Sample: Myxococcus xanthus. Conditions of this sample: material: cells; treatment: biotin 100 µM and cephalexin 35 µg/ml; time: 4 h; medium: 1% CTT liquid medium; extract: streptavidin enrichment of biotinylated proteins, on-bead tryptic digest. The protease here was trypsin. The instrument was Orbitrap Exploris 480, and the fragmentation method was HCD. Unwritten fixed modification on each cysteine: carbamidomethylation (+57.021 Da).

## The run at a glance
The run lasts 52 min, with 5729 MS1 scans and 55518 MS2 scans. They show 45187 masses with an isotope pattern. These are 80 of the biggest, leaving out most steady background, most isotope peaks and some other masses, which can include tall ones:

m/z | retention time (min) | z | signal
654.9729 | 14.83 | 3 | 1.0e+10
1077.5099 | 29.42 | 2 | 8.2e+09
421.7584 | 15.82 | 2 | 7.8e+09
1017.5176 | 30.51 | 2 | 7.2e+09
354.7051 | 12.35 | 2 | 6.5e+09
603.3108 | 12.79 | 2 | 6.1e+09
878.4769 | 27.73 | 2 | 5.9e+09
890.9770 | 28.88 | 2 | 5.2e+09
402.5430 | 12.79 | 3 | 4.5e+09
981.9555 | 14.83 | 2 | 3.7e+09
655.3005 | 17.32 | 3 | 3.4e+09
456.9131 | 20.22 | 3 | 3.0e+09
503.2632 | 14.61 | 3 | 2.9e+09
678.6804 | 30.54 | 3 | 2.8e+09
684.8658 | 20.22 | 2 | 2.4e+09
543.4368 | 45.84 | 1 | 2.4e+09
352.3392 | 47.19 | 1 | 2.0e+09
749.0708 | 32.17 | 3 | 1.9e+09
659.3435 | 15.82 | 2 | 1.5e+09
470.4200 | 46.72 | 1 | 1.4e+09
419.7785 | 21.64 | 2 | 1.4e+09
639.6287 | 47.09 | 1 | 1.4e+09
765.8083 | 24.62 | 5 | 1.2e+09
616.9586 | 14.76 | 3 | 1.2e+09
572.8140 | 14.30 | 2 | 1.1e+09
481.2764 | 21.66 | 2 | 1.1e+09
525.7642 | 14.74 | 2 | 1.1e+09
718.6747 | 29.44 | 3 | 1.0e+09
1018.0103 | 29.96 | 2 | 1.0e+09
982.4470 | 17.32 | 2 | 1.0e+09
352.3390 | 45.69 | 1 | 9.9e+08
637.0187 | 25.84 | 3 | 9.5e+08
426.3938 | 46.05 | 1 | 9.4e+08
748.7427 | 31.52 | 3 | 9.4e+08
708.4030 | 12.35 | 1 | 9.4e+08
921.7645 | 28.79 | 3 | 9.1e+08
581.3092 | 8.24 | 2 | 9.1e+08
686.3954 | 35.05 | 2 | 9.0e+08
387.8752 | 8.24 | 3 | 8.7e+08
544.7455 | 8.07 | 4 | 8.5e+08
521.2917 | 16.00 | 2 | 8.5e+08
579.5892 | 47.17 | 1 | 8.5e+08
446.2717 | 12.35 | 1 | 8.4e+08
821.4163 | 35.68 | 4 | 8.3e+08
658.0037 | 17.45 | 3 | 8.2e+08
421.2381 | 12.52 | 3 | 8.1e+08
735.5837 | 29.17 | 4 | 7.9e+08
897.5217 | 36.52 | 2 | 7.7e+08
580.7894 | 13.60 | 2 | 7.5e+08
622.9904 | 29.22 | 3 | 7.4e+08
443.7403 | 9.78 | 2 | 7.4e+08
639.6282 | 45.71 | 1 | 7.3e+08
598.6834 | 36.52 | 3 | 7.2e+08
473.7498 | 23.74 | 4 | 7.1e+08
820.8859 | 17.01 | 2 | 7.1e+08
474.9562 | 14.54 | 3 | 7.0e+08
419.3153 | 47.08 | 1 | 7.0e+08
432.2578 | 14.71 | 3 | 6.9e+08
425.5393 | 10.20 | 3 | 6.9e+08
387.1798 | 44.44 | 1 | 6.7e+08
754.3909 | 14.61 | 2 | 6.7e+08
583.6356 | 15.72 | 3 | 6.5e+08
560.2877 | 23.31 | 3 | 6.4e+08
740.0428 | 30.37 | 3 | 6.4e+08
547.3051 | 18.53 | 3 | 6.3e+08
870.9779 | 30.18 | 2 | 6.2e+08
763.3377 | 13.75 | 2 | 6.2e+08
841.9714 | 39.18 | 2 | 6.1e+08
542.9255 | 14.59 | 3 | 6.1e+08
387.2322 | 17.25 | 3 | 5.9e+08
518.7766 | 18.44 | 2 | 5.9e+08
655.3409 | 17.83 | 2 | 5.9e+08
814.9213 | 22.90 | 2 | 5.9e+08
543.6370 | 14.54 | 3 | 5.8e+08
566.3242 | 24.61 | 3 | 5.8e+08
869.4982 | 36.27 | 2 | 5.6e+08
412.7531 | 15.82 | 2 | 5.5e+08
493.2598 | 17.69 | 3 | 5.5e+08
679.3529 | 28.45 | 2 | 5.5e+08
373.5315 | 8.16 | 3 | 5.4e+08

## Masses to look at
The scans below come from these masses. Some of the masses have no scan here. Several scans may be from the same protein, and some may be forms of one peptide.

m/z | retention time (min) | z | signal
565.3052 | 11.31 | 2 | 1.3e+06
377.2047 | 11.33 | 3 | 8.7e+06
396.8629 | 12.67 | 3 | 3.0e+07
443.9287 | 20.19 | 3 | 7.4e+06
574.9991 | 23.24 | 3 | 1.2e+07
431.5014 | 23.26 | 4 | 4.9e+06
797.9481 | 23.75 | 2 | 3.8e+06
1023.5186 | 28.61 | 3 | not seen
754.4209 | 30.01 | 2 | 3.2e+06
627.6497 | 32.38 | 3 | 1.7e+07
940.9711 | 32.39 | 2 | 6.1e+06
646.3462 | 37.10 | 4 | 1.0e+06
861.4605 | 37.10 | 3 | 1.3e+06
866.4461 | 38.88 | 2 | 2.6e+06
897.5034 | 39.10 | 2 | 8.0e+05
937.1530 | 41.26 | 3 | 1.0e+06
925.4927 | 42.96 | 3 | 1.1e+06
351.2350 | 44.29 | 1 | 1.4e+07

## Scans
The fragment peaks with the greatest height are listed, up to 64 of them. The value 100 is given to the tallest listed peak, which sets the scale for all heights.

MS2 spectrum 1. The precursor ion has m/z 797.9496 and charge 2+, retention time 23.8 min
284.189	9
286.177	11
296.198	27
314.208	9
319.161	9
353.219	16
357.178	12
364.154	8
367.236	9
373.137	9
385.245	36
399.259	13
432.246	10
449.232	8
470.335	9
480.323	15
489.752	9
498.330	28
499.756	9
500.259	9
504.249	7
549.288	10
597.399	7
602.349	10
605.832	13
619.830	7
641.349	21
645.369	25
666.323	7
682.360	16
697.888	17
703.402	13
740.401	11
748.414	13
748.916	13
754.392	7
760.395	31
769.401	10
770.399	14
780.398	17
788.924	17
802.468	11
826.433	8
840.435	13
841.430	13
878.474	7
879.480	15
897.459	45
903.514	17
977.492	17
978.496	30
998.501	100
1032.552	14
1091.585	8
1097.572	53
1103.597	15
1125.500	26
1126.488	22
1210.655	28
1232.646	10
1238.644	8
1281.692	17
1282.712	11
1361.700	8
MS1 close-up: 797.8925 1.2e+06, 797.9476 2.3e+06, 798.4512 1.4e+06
Interpretation: VTLALVTHDAGGLTAR
How sure: 0.99
Assigned peaks:
286.177,TLA internal
296.198,b3-18
314.208,b3
367.236,b4-18
385.245,b4
399.259,TLAL internal
449.232,y9(2+)
470.335,a5
480.323,b5-18
498.330,b5
499.756,y10(2+)
500.259,y10(2+) isotope
549.288,y11(2+)
597.399,b6
605.832,y12(2+)
641.349,y13(2+)
645.369,y7
697.888,y14(2+)
748.414,y15(2+)
748.916,y15(2+) isotope
760.395,y8
897.459,y9
998.501,y10
1097.572,y11
1210.655,y12
1281.692,y13

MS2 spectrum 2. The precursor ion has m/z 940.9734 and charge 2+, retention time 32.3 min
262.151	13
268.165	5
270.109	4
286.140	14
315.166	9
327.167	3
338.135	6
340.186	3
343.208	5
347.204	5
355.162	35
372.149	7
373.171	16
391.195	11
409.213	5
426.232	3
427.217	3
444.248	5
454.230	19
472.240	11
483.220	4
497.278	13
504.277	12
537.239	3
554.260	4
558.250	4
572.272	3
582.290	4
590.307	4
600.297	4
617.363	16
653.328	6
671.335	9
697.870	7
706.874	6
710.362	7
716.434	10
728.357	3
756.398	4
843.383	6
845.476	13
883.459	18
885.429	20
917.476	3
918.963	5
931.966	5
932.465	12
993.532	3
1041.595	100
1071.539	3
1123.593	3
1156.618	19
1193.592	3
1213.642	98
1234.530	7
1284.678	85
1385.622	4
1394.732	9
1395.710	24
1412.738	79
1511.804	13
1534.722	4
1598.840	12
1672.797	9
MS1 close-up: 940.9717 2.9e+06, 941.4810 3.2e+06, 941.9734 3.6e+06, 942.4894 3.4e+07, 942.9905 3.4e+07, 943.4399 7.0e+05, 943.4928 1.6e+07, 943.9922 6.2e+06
Interpretation: DTALATEADRLFTEATR
How sure: 0.90
Assigned peaks:
270.109,b3-18
347.204,y3
454.230,b5-18
472.240,b5
497.278,y8(2+)
590.307,y10(2+)
883.459,y16(2+)
931.966,precursor-18(2+)
932.465,precursor-17(2+)
993.532,y8
1534.722,b14

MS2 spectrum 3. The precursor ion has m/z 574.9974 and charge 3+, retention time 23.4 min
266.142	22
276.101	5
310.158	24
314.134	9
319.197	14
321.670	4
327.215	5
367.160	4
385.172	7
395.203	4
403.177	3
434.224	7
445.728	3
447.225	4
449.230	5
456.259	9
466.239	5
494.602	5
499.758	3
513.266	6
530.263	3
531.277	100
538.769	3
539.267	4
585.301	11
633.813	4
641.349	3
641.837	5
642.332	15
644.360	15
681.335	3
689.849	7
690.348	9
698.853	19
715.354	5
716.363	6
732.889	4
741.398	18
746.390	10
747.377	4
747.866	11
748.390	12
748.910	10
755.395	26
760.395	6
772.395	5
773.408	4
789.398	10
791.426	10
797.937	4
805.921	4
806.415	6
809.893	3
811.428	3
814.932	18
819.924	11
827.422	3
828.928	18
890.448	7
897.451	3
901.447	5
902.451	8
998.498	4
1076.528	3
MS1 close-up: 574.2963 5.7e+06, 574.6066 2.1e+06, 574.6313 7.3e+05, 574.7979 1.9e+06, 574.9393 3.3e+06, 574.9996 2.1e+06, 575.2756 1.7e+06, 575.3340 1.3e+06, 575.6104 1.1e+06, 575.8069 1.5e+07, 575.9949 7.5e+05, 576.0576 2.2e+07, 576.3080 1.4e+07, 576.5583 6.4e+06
Against scan 1, this peptide measures about 128.09 Da heavier. Shared peaks include that scan's y8, y9, y9(2+), y10, y10(2+) and y13(2+).
Interpretation: KVTLALVTHDAGGLTAR
How sure: 0.90
Assigned peaks:
449.230,y9(2+)
499.758,y10(2+)
641.349,y13(2+)
760.395,y8
797.937,y16(2+)
897.451,y9
998.498,y10

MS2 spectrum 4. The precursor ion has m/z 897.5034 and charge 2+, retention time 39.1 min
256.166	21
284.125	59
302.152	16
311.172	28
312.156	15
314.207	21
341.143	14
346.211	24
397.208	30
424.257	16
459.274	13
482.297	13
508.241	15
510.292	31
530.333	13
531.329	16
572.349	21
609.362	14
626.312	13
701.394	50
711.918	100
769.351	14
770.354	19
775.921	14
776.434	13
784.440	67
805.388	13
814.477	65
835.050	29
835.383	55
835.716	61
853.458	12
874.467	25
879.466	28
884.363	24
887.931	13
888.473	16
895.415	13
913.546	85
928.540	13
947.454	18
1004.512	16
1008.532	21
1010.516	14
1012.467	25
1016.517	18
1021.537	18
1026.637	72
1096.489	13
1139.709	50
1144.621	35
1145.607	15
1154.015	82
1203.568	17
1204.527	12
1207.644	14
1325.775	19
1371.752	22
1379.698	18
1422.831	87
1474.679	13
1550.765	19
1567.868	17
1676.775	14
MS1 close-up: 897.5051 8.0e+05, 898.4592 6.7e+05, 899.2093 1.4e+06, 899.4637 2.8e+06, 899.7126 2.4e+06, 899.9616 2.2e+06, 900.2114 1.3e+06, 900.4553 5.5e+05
Interpretation: ELEPGELLVIENGLLR
How sure: 0.99
Assigned peaks:
284.125,EPG internal
397.208,LEPG internal
508.241,b5-18
510.292,PGELL internal
572.349,y5
609.362,PGELLV internal
701.394,y6
711.918,y13(2+)
776.434,y14(2+)
814.477,y7
913.546,y8
1026.637,y9
1139.709,y10
1325.775,y12
1422.831,y13

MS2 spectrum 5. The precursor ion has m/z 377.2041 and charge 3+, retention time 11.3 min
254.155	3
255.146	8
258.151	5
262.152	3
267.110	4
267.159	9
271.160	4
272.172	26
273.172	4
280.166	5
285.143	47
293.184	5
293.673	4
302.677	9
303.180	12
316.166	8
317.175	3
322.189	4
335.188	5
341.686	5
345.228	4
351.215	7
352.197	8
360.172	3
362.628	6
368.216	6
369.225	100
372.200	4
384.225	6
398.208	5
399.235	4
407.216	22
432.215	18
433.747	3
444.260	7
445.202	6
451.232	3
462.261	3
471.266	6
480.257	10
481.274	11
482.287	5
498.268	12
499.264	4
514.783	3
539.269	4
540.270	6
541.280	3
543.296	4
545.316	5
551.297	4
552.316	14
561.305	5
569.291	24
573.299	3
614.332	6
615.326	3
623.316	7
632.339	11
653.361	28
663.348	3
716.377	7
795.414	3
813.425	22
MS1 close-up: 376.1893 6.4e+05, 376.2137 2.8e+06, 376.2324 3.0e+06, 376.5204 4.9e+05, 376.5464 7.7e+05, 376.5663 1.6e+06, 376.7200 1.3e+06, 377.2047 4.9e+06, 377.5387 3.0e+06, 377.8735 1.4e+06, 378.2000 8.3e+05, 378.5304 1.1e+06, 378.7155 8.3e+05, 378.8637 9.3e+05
Interpretation: TSKPFAEPPR
How sure: 0.99
Assigned peaks:
255.146,y2-17
272.172,y2
316.166,PFA internal
351.215,y3-18
352.197,y3-17
369.225,y3
398.208,y7-18(2+)
407.216,y7(2+)
444.260,KPFA internal
462.261,y8-18(2+)
471.266,y8(2+)
480.257,y4-18
498.268,y4
514.783,y9(2+)
543.296,b5-18
551.297,y5-18
561.305,b5
614.332,b6-18
632.339,b6
716.377,y6
795.414,y7-18
813.425,y7

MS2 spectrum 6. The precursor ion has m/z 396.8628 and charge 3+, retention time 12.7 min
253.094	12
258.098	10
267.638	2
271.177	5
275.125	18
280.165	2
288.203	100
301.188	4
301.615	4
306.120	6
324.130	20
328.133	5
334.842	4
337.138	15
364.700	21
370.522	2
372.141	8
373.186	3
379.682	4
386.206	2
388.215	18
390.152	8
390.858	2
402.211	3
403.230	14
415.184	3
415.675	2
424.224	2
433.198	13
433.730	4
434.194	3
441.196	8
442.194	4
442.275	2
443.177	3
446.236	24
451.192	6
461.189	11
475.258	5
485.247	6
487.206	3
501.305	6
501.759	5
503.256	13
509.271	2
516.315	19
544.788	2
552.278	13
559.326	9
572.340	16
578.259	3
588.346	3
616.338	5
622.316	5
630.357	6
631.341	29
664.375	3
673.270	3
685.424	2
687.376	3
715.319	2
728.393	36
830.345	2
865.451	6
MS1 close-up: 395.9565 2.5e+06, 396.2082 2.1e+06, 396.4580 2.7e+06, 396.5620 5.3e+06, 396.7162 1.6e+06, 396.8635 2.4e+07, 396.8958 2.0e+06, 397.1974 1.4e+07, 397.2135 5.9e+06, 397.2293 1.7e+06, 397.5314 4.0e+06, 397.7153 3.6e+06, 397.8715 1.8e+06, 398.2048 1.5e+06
Interpretation: ADHHPDIDIR
How sure: 0.99
Assigned peaks:
253.094,DH internal
271.177,y2-17
275.125,HH internal
288.203,y2
306.120,b3-18
324.130,b3
328.133,b6-18(2+)
334.842,y8(3+)
337.138,b6(2+)
364.700,y6(2+)
373.186,y9(3+)
386.206,y3-17
390.152,DHH internal
390.858,precursor-18(3+)
403.230,y3
424.224,y7-18(2+)
441.196,PDID internal
443.177,b4-18
451.192,b8(2+)
461.189,b4
487.206,DHHP internal
501.759,y8(2+)
516.315,y4
631.341,y5
673.270,b6
728.393,y6
865.451,y7
Probably co-isolated: RTGSTLALSGPK [z=3] - y3 301.188, b4 402.211, y5 501.305, b5 503.256, y6 572.340, b6 616.338, y7 685.424, b7 687.376

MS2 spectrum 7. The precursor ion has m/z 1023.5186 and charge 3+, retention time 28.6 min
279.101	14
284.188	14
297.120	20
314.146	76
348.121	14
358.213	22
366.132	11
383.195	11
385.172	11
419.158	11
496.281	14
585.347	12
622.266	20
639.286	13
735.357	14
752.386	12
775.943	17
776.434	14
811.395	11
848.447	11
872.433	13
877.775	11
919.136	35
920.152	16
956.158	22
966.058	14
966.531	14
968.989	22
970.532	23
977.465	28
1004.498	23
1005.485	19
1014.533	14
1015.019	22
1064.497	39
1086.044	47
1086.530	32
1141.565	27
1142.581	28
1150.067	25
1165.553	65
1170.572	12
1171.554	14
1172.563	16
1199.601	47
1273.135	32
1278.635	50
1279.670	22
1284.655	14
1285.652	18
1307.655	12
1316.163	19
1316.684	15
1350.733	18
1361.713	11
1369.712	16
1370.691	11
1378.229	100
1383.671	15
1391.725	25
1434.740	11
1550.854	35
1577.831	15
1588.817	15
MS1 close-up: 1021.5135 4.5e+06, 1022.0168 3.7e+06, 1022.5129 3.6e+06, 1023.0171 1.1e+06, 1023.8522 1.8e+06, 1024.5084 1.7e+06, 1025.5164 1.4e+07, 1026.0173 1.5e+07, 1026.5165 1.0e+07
Interpretation: NAQPLFVQYAGGQCAIAHNGNLVNAAELK
How sure: 0.90
Assigned peaks:
297.120,b3-17
314.146,b3
358.213,PLF internal
919.136,y26(3+)
968.989,y19(2+)
1004.498,y20(2+)
1086.044,y21(2+)
1141.565,y22-17(2+)
1150.067,y22(2+)
1172.563,b11-17
1199.601,y23(2+)
1273.135,y24(2+)
1279.670,y12
1350.733,y13
1369.712,y26-17(2+)
1378.229,y26(2+)

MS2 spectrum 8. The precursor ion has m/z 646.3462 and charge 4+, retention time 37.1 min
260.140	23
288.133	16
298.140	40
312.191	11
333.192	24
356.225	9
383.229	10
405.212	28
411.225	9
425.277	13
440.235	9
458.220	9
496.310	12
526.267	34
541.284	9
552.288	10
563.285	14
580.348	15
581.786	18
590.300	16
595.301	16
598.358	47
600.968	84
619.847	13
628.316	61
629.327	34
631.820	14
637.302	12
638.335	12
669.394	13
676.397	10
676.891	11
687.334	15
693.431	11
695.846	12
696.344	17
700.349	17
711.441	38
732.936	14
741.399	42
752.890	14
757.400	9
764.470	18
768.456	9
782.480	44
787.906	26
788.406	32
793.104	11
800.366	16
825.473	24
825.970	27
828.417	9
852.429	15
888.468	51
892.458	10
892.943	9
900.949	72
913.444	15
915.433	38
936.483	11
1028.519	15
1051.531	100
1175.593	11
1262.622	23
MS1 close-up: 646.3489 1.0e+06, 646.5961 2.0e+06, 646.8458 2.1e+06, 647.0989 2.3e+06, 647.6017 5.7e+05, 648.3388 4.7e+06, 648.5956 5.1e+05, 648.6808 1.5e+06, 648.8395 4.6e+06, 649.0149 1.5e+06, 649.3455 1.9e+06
Interpretation: ASKPTLLAPEALQSFLSQHTEWK
How sure: 0.99
Assigned peaks:
298.140,APE internal
312.191,PTL internal
333.192,y2
356.225,b7(2+)
383.229,b8-17(2+)
411.225,LAPE internal
425.277,PTLL internal
458.220,y7(2+)
563.285,y4
580.348,b6-18
598.358,b6
600.968,y15(3+)
631.820,y10(2+)
687.334,y11-17(2+)
693.431,b7-18
695.846,y11(2+)
696.344,y11(2+) isotope
700.349,y5
711.441,b7
764.470,b8-18
782.480,b8
787.906,y13(2+)
788.406,y13(2+) isotope
825.473,b16-18(2+)
825.970,b16-17(2+)
852.429,y14(2+)
900.949,y15(2+)
915.433,y7
936.483,y16(2+)
1028.519,y8
1175.593,y9
1262.622,y10

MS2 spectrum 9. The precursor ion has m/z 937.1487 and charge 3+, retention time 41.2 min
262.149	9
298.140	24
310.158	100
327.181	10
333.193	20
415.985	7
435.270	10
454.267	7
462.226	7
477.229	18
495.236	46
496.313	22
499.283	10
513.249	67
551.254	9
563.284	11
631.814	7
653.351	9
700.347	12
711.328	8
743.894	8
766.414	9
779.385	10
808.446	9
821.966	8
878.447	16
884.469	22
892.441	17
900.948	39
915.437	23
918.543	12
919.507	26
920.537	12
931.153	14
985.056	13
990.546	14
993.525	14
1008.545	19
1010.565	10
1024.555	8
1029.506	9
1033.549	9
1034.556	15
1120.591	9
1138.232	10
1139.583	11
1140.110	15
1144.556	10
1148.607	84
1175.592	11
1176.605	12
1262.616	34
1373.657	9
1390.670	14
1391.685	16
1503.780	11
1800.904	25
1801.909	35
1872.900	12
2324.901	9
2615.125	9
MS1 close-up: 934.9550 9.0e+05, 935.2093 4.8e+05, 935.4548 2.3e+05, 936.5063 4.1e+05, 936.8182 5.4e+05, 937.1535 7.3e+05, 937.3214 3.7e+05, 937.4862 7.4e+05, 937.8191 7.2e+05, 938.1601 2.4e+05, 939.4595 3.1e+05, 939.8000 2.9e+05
Interpretation: ASK(bio)PTLLAPEALQSFLSQHTEWK at M+1
How sure: 0.90
Assigned peaks:
298.140,APE internal
333.193,y2
462.226,y3
495.236,b3-18
496.313,PTLLA internal
513.249,b3
563.284,y4
631.814,y10(2+)
653.351,b11(2+)
700.347,y5
779.385,y13-17(2+)
892.441,y15-17(2+)
900.948,y15(2+)
915.437,y7
919.507,b7-18
931.153,precursor-17(3+)
990.546,b8-18
1008.545,b8
1139.583,y20-18(2+)
1140.110,y20-17(2+)
1148.607,y20(2+)
1175.592,y9
1176.605,y9 isotope
1262.616,y10
1373.657,y11-17
1390.670,y11
1391.685,y11 isotope
1503.780,y12
1800.904,y15
1801.909,y15 isotope

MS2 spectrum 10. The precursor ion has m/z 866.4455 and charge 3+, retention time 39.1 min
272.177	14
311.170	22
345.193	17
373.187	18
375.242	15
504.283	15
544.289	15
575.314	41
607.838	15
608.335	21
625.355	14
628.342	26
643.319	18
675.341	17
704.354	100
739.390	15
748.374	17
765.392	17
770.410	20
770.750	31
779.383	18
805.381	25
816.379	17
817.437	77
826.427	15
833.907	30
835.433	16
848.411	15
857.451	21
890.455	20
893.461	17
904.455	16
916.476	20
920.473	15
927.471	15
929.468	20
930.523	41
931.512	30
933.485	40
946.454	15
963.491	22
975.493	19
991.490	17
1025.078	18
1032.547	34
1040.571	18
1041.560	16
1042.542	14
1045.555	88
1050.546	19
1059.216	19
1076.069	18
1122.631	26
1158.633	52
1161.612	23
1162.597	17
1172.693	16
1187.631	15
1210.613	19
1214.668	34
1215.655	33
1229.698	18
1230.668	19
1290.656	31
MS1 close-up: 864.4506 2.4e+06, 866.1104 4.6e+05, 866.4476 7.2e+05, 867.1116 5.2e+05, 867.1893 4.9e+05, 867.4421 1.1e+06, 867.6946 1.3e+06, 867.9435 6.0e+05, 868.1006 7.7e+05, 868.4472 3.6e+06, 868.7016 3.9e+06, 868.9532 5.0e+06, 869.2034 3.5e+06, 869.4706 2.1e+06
Interpretation: MKEGAYVLASESTALDLIEAETVR at M+1
How sure: 0.99
Assigned peaks:
375.242,y3
504.283,y4
575.314,y5
704.354,y6
765.392,y14-17(2+)
779.383,b7
817.437,y7
833.907,b16(2+)
890.455,b17(2+)
930.523,y8
946.454,b9-17
963.491,b9
1045.555,y9
1050.546,b10
1076.069,y20(2+)
1158.633,y10
1229.698,y11

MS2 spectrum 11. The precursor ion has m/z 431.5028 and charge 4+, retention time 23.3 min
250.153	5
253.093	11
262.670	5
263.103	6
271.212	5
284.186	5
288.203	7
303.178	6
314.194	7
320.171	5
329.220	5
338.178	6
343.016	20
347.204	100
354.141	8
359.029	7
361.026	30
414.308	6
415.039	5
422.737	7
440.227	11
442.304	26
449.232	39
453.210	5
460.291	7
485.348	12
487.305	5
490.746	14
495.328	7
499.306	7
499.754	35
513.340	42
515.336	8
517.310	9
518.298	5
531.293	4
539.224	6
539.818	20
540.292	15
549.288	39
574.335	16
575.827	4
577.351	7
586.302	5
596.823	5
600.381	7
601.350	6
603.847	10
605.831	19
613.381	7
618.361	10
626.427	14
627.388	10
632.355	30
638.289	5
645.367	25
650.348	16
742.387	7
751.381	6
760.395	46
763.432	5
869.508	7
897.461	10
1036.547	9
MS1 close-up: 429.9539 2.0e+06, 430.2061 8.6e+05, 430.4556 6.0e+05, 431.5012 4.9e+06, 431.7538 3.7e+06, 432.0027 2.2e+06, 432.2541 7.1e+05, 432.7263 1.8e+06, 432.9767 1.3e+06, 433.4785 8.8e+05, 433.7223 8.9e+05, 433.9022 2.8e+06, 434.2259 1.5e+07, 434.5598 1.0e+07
The same neutral mass as scan 3, in a different charge state and at about the same time. Shared peaks include scan 3's y8, y9, y9(2+) and y10(2+).
Interpretation: KVTLALVTHDAGGLTAR
How sure: 0.99
Assigned peaks:
250.153,y5-18(2+)
253.093,HD internal
329.220,b3
347.204,y3
354.141,THD internal
414.308,a4
440.227,y9-18(2+)
442.304,b4
449.232,y9(2+)
453.210,VTHD internal
460.291,y4
485.348,a5
490.746,y10-18(2+)
495.328,b5-18
499.306,y5-18
499.754,y10(2+)
513.340,b5
517.310,y5
539.818,b10(2+)
540.292,y11-18(2+)
549.288,y11(2+)
574.335,y6
596.823,y12-18(2+)
603.847,b12(2+)
605.831,y12(2+)
626.427,b6
632.355,b13(2+)
645.367,y7
742.387,y8-18
760.395,y8
897.461,y9

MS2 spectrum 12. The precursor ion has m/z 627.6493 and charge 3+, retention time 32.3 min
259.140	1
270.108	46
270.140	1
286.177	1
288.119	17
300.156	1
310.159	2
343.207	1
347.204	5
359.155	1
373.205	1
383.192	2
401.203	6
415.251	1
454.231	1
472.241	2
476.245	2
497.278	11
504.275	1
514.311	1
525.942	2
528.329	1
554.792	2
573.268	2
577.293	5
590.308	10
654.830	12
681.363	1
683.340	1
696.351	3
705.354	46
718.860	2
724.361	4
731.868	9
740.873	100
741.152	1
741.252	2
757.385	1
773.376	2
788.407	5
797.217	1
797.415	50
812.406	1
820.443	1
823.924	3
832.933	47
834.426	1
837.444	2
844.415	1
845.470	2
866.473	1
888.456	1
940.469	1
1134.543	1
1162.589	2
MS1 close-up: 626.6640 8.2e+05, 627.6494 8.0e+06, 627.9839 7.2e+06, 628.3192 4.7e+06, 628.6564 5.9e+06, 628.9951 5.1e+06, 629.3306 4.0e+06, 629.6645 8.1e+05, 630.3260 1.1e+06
The same neutral mass as scan 2, in a different charge state and at about the same time. Recurring here: that scan's b5, y3, y8(2+) and y10(2+).
Interpretation: DTALATEADRLFTEATR
How sure: 0.99
Assigned peaks:
259.140,y2-17
270.108,b3-18
286.177,TAL internal
288.119,b3
347.204,y3
373.205,a4
383.192,b4-18
401.203,b4
454.231,b5-18
472.241,b5
476.245,y4
497.278,y8(2+)
554.792,y9(2+)
577.293,y5
590.308,y10(2+)
654.830,y11(2+)
696.351,y12-18(2+)
705.354,y12(2+)
724.361,y6
731.868,y13-18(2+)
740.873,y13(2+)
788.407,y14-18(2+)
797.415,y14(2+)
823.924,y15-18(2+)
832.933,y15(2+)
837.444,y7
1162.589,y10-17

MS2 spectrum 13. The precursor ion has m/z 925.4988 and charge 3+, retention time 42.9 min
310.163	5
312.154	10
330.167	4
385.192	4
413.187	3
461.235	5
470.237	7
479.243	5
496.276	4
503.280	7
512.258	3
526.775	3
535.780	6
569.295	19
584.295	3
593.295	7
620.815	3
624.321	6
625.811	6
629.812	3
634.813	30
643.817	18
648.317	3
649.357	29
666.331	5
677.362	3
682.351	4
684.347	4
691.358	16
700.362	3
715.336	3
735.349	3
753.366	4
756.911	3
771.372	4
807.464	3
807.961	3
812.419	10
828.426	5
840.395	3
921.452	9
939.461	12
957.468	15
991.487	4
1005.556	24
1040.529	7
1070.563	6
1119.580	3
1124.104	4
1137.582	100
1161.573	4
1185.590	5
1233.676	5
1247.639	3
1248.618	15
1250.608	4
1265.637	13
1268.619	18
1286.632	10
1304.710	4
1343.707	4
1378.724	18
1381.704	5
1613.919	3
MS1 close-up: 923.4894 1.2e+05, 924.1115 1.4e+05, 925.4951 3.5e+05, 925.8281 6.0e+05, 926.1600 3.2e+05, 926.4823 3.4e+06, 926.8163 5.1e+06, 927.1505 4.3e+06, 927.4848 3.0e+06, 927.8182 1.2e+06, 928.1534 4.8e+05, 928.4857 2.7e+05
Interpretation: QMGLVADIFDAPVLADLPGQAAIGHVR
How sure: 0.60
Competing matches: something else (0.40)
Assigned peaks:
413.187,b4-17
503.280,y10(2+)
512.258,b5-17
715.336,b7
807.464,y16(2+)
807.961,y16(2+) isotope
828.426,b8
957.468,b9-18
1005.556,y10
1161.573,b11
1233.676,y12
1304.710,y13
1613.919,y16

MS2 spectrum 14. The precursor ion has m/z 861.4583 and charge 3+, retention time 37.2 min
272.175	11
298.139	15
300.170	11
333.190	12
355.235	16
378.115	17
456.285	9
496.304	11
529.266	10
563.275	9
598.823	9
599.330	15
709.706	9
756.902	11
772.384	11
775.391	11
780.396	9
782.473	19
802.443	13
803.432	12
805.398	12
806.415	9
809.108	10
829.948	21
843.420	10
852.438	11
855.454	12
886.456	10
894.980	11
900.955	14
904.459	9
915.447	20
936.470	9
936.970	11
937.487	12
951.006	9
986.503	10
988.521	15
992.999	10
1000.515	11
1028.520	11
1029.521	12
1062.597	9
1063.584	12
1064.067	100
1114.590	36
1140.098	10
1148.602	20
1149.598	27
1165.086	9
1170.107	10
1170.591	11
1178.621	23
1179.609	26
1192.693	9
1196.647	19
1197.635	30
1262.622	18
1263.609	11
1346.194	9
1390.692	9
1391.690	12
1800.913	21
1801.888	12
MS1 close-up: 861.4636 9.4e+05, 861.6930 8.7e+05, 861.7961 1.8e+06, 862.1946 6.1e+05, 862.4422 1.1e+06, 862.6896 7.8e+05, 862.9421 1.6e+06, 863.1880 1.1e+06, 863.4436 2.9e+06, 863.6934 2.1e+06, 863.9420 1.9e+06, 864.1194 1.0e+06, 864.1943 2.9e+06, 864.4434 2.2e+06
The same neutral mass as scan 8, in a different charge state and at about the same time. Recurring here: that scan's y2, y4, y7, y8, y10, y14(2+), y15(2+) and y16(2+).
Interpretation: ASKPTLLAPEALQSFLSQHTEWK
How sure: 0.99
Assigned peaks:
298.139,APE internal
333.190,y2
563.275,y4
782.473,b8
843.420,y14-18(2+)
852.438,y14(2+)
855.454,precursor-18(3+)
900.955,y15(2+)
915.447,y7
936.470,y16(2+)
936.970,y16(2+) isotope
992.999,y17(2+)
1028.520,y8
1029.521,y8 isotope
1062.597,b11-17
1140.098,y20-17(2+)
1148.602,y20(2+)
1192.693,b12
1262.622,y10
1390.692,y11
1391.690,y11 isotope
1800.913,y15

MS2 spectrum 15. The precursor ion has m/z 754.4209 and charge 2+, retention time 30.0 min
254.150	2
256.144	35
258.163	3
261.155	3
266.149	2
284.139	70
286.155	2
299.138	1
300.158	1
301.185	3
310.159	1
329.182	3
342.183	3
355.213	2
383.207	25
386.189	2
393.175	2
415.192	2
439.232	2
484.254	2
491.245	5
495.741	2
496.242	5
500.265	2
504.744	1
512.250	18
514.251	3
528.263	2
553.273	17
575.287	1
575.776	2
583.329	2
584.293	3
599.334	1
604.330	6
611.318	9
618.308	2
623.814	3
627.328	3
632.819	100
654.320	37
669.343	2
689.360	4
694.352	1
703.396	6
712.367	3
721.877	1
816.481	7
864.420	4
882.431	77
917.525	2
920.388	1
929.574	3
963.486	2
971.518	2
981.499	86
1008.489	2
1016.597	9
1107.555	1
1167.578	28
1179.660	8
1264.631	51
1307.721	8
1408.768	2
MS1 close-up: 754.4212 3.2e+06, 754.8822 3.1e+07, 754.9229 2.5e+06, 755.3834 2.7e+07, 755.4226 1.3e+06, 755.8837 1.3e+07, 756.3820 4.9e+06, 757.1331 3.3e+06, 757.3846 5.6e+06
Interpretation: VTGAYSLLVLTENK
How sure: 0.90
Assigned peaks:
261.155,y2
301.185,a4
329.182,b4
491.245,y4
604.330,y5
703.396,y6
816.481,y7
929.574,y8
1016.597,y9
1179.660,y10
1307.721,y12
1408.768,y13
Probably co-isolated: MLPWVEVTGGTYR [z=2] - b3 342.183, y3 439.232, b4 528.263, y5 553.273, b5 627.328, y6 654.320, y8 882.431, y9 981.499, y10 1167.578, y11 1264.631

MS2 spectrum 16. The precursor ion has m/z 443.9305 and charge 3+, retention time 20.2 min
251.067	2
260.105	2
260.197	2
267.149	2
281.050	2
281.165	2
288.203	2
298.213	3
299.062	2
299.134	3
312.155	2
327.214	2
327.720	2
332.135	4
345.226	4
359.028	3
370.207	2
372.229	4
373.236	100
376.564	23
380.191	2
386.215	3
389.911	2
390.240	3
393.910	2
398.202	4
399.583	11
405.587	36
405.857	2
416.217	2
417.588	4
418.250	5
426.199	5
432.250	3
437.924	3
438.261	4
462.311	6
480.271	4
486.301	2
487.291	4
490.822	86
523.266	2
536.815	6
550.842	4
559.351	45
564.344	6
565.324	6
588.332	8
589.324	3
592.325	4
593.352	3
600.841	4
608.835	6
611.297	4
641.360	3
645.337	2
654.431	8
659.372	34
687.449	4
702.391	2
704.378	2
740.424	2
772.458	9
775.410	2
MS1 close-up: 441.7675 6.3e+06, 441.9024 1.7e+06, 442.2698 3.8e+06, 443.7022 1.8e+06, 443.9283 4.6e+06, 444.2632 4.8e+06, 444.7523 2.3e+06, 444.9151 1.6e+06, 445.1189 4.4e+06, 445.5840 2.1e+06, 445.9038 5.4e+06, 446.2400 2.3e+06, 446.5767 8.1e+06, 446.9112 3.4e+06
Interpretation: DPHGIRPLVLGR
How sure: 0.90
Assigned peaks:
327.214,y3-18
327.720,y6(2+)
332.135,b3-18
345.226,y3
373.236,y10(3+)
405.587,y11(3+)
437.924,precursor-18(3+)
438.261,precursor-18(3+) isotope
462.311,y8(2+)
490.822,y9(2+)
550.842,y10-17(2+)
559.351,y10(2+)
654.431,y6

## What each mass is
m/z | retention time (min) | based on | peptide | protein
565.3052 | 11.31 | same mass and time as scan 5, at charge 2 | TSKPFAEPPR | purF
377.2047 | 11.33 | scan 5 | TSKPFAEPPR | purF
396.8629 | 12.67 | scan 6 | ADHHPDIDIR | Putative pterin-4-alpha-carbinolamine dehydratase (A0AAE6G625)
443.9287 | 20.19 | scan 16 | DPHGIRPLVLGR | purF
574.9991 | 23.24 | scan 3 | KVTLALVTHDAGGLTAR | Putative pterin-4-alpha-carbinolamine dehydratase (A0AAE6G625)
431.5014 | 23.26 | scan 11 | KVTLALVTHDAGGLTAR | Putative pterin-4-alpha-carbinolamine dehydratase (A0AAE6G625)
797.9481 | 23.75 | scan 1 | VTLALVTHDAGGLTAR | Putative pterin-4-alpha-carbinolamine dehydratase (A0AAE6G625)
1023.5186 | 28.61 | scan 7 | NAQPLFVQYAGGQCAIAHNGNLVNAAELK | purF
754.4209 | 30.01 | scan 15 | VTGAYSLLVLTENK | purF
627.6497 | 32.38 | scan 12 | DTALATEADRLFTEATR | Putative pterin-4-alpha-carbinolamine dehydratase (A0AAE6G625)
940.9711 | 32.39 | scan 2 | DTALATEADRLFTEATR | Putative pterin-4-alpha-carbinolamine dehydratase (A0AAE6G625)
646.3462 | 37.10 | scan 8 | ASKPTLLAPEALQSFLSQHTEWK | Putative pterin-4-alpha-carbinolamine dehydratase (A0AAE6G625)
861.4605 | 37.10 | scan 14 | ASKPTLLAPEALQSFLSQHTEWK | Putative pterin-4-alpha-carbinolamine dehydratase (A0AAE6G625)
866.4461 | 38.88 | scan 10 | MKEGAYVLASESTALDLIEAETVR at M+1 | purF
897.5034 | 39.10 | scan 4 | ELEPGELLVIENGLLR | purF
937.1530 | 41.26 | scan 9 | ASK(bio)PTLLAPEALQSFLSQHTEWK at M+1 | Putative pterin-4-alpha-carbinolamine dehydratase (A0AAE6G625)
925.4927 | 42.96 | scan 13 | QMGLVADIFDAPVLADLPGQAAIGHVR (uncertain) | purF, if the peptide is right
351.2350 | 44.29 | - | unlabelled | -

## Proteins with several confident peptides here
- Scans 1, 2, 3, 6, 8, 9, 11, 12 and 14: 5 peptides of Putative pterin-4-alpha-carbinolamine dehydratase (BHS09_33970, A0AAE6G625). These scans cover residues 2-24, 56-65 and 68-101 of its 103 residues.
- Scans 4, 5, 7, 10, 15 and 16: 6 peptides of Amidophosphoribosyltransferase (purF, Q1DDB0). These scans cover residues 100-128, 170-183 and 189-250 of its 478 residues. Scan 13 may belong here too.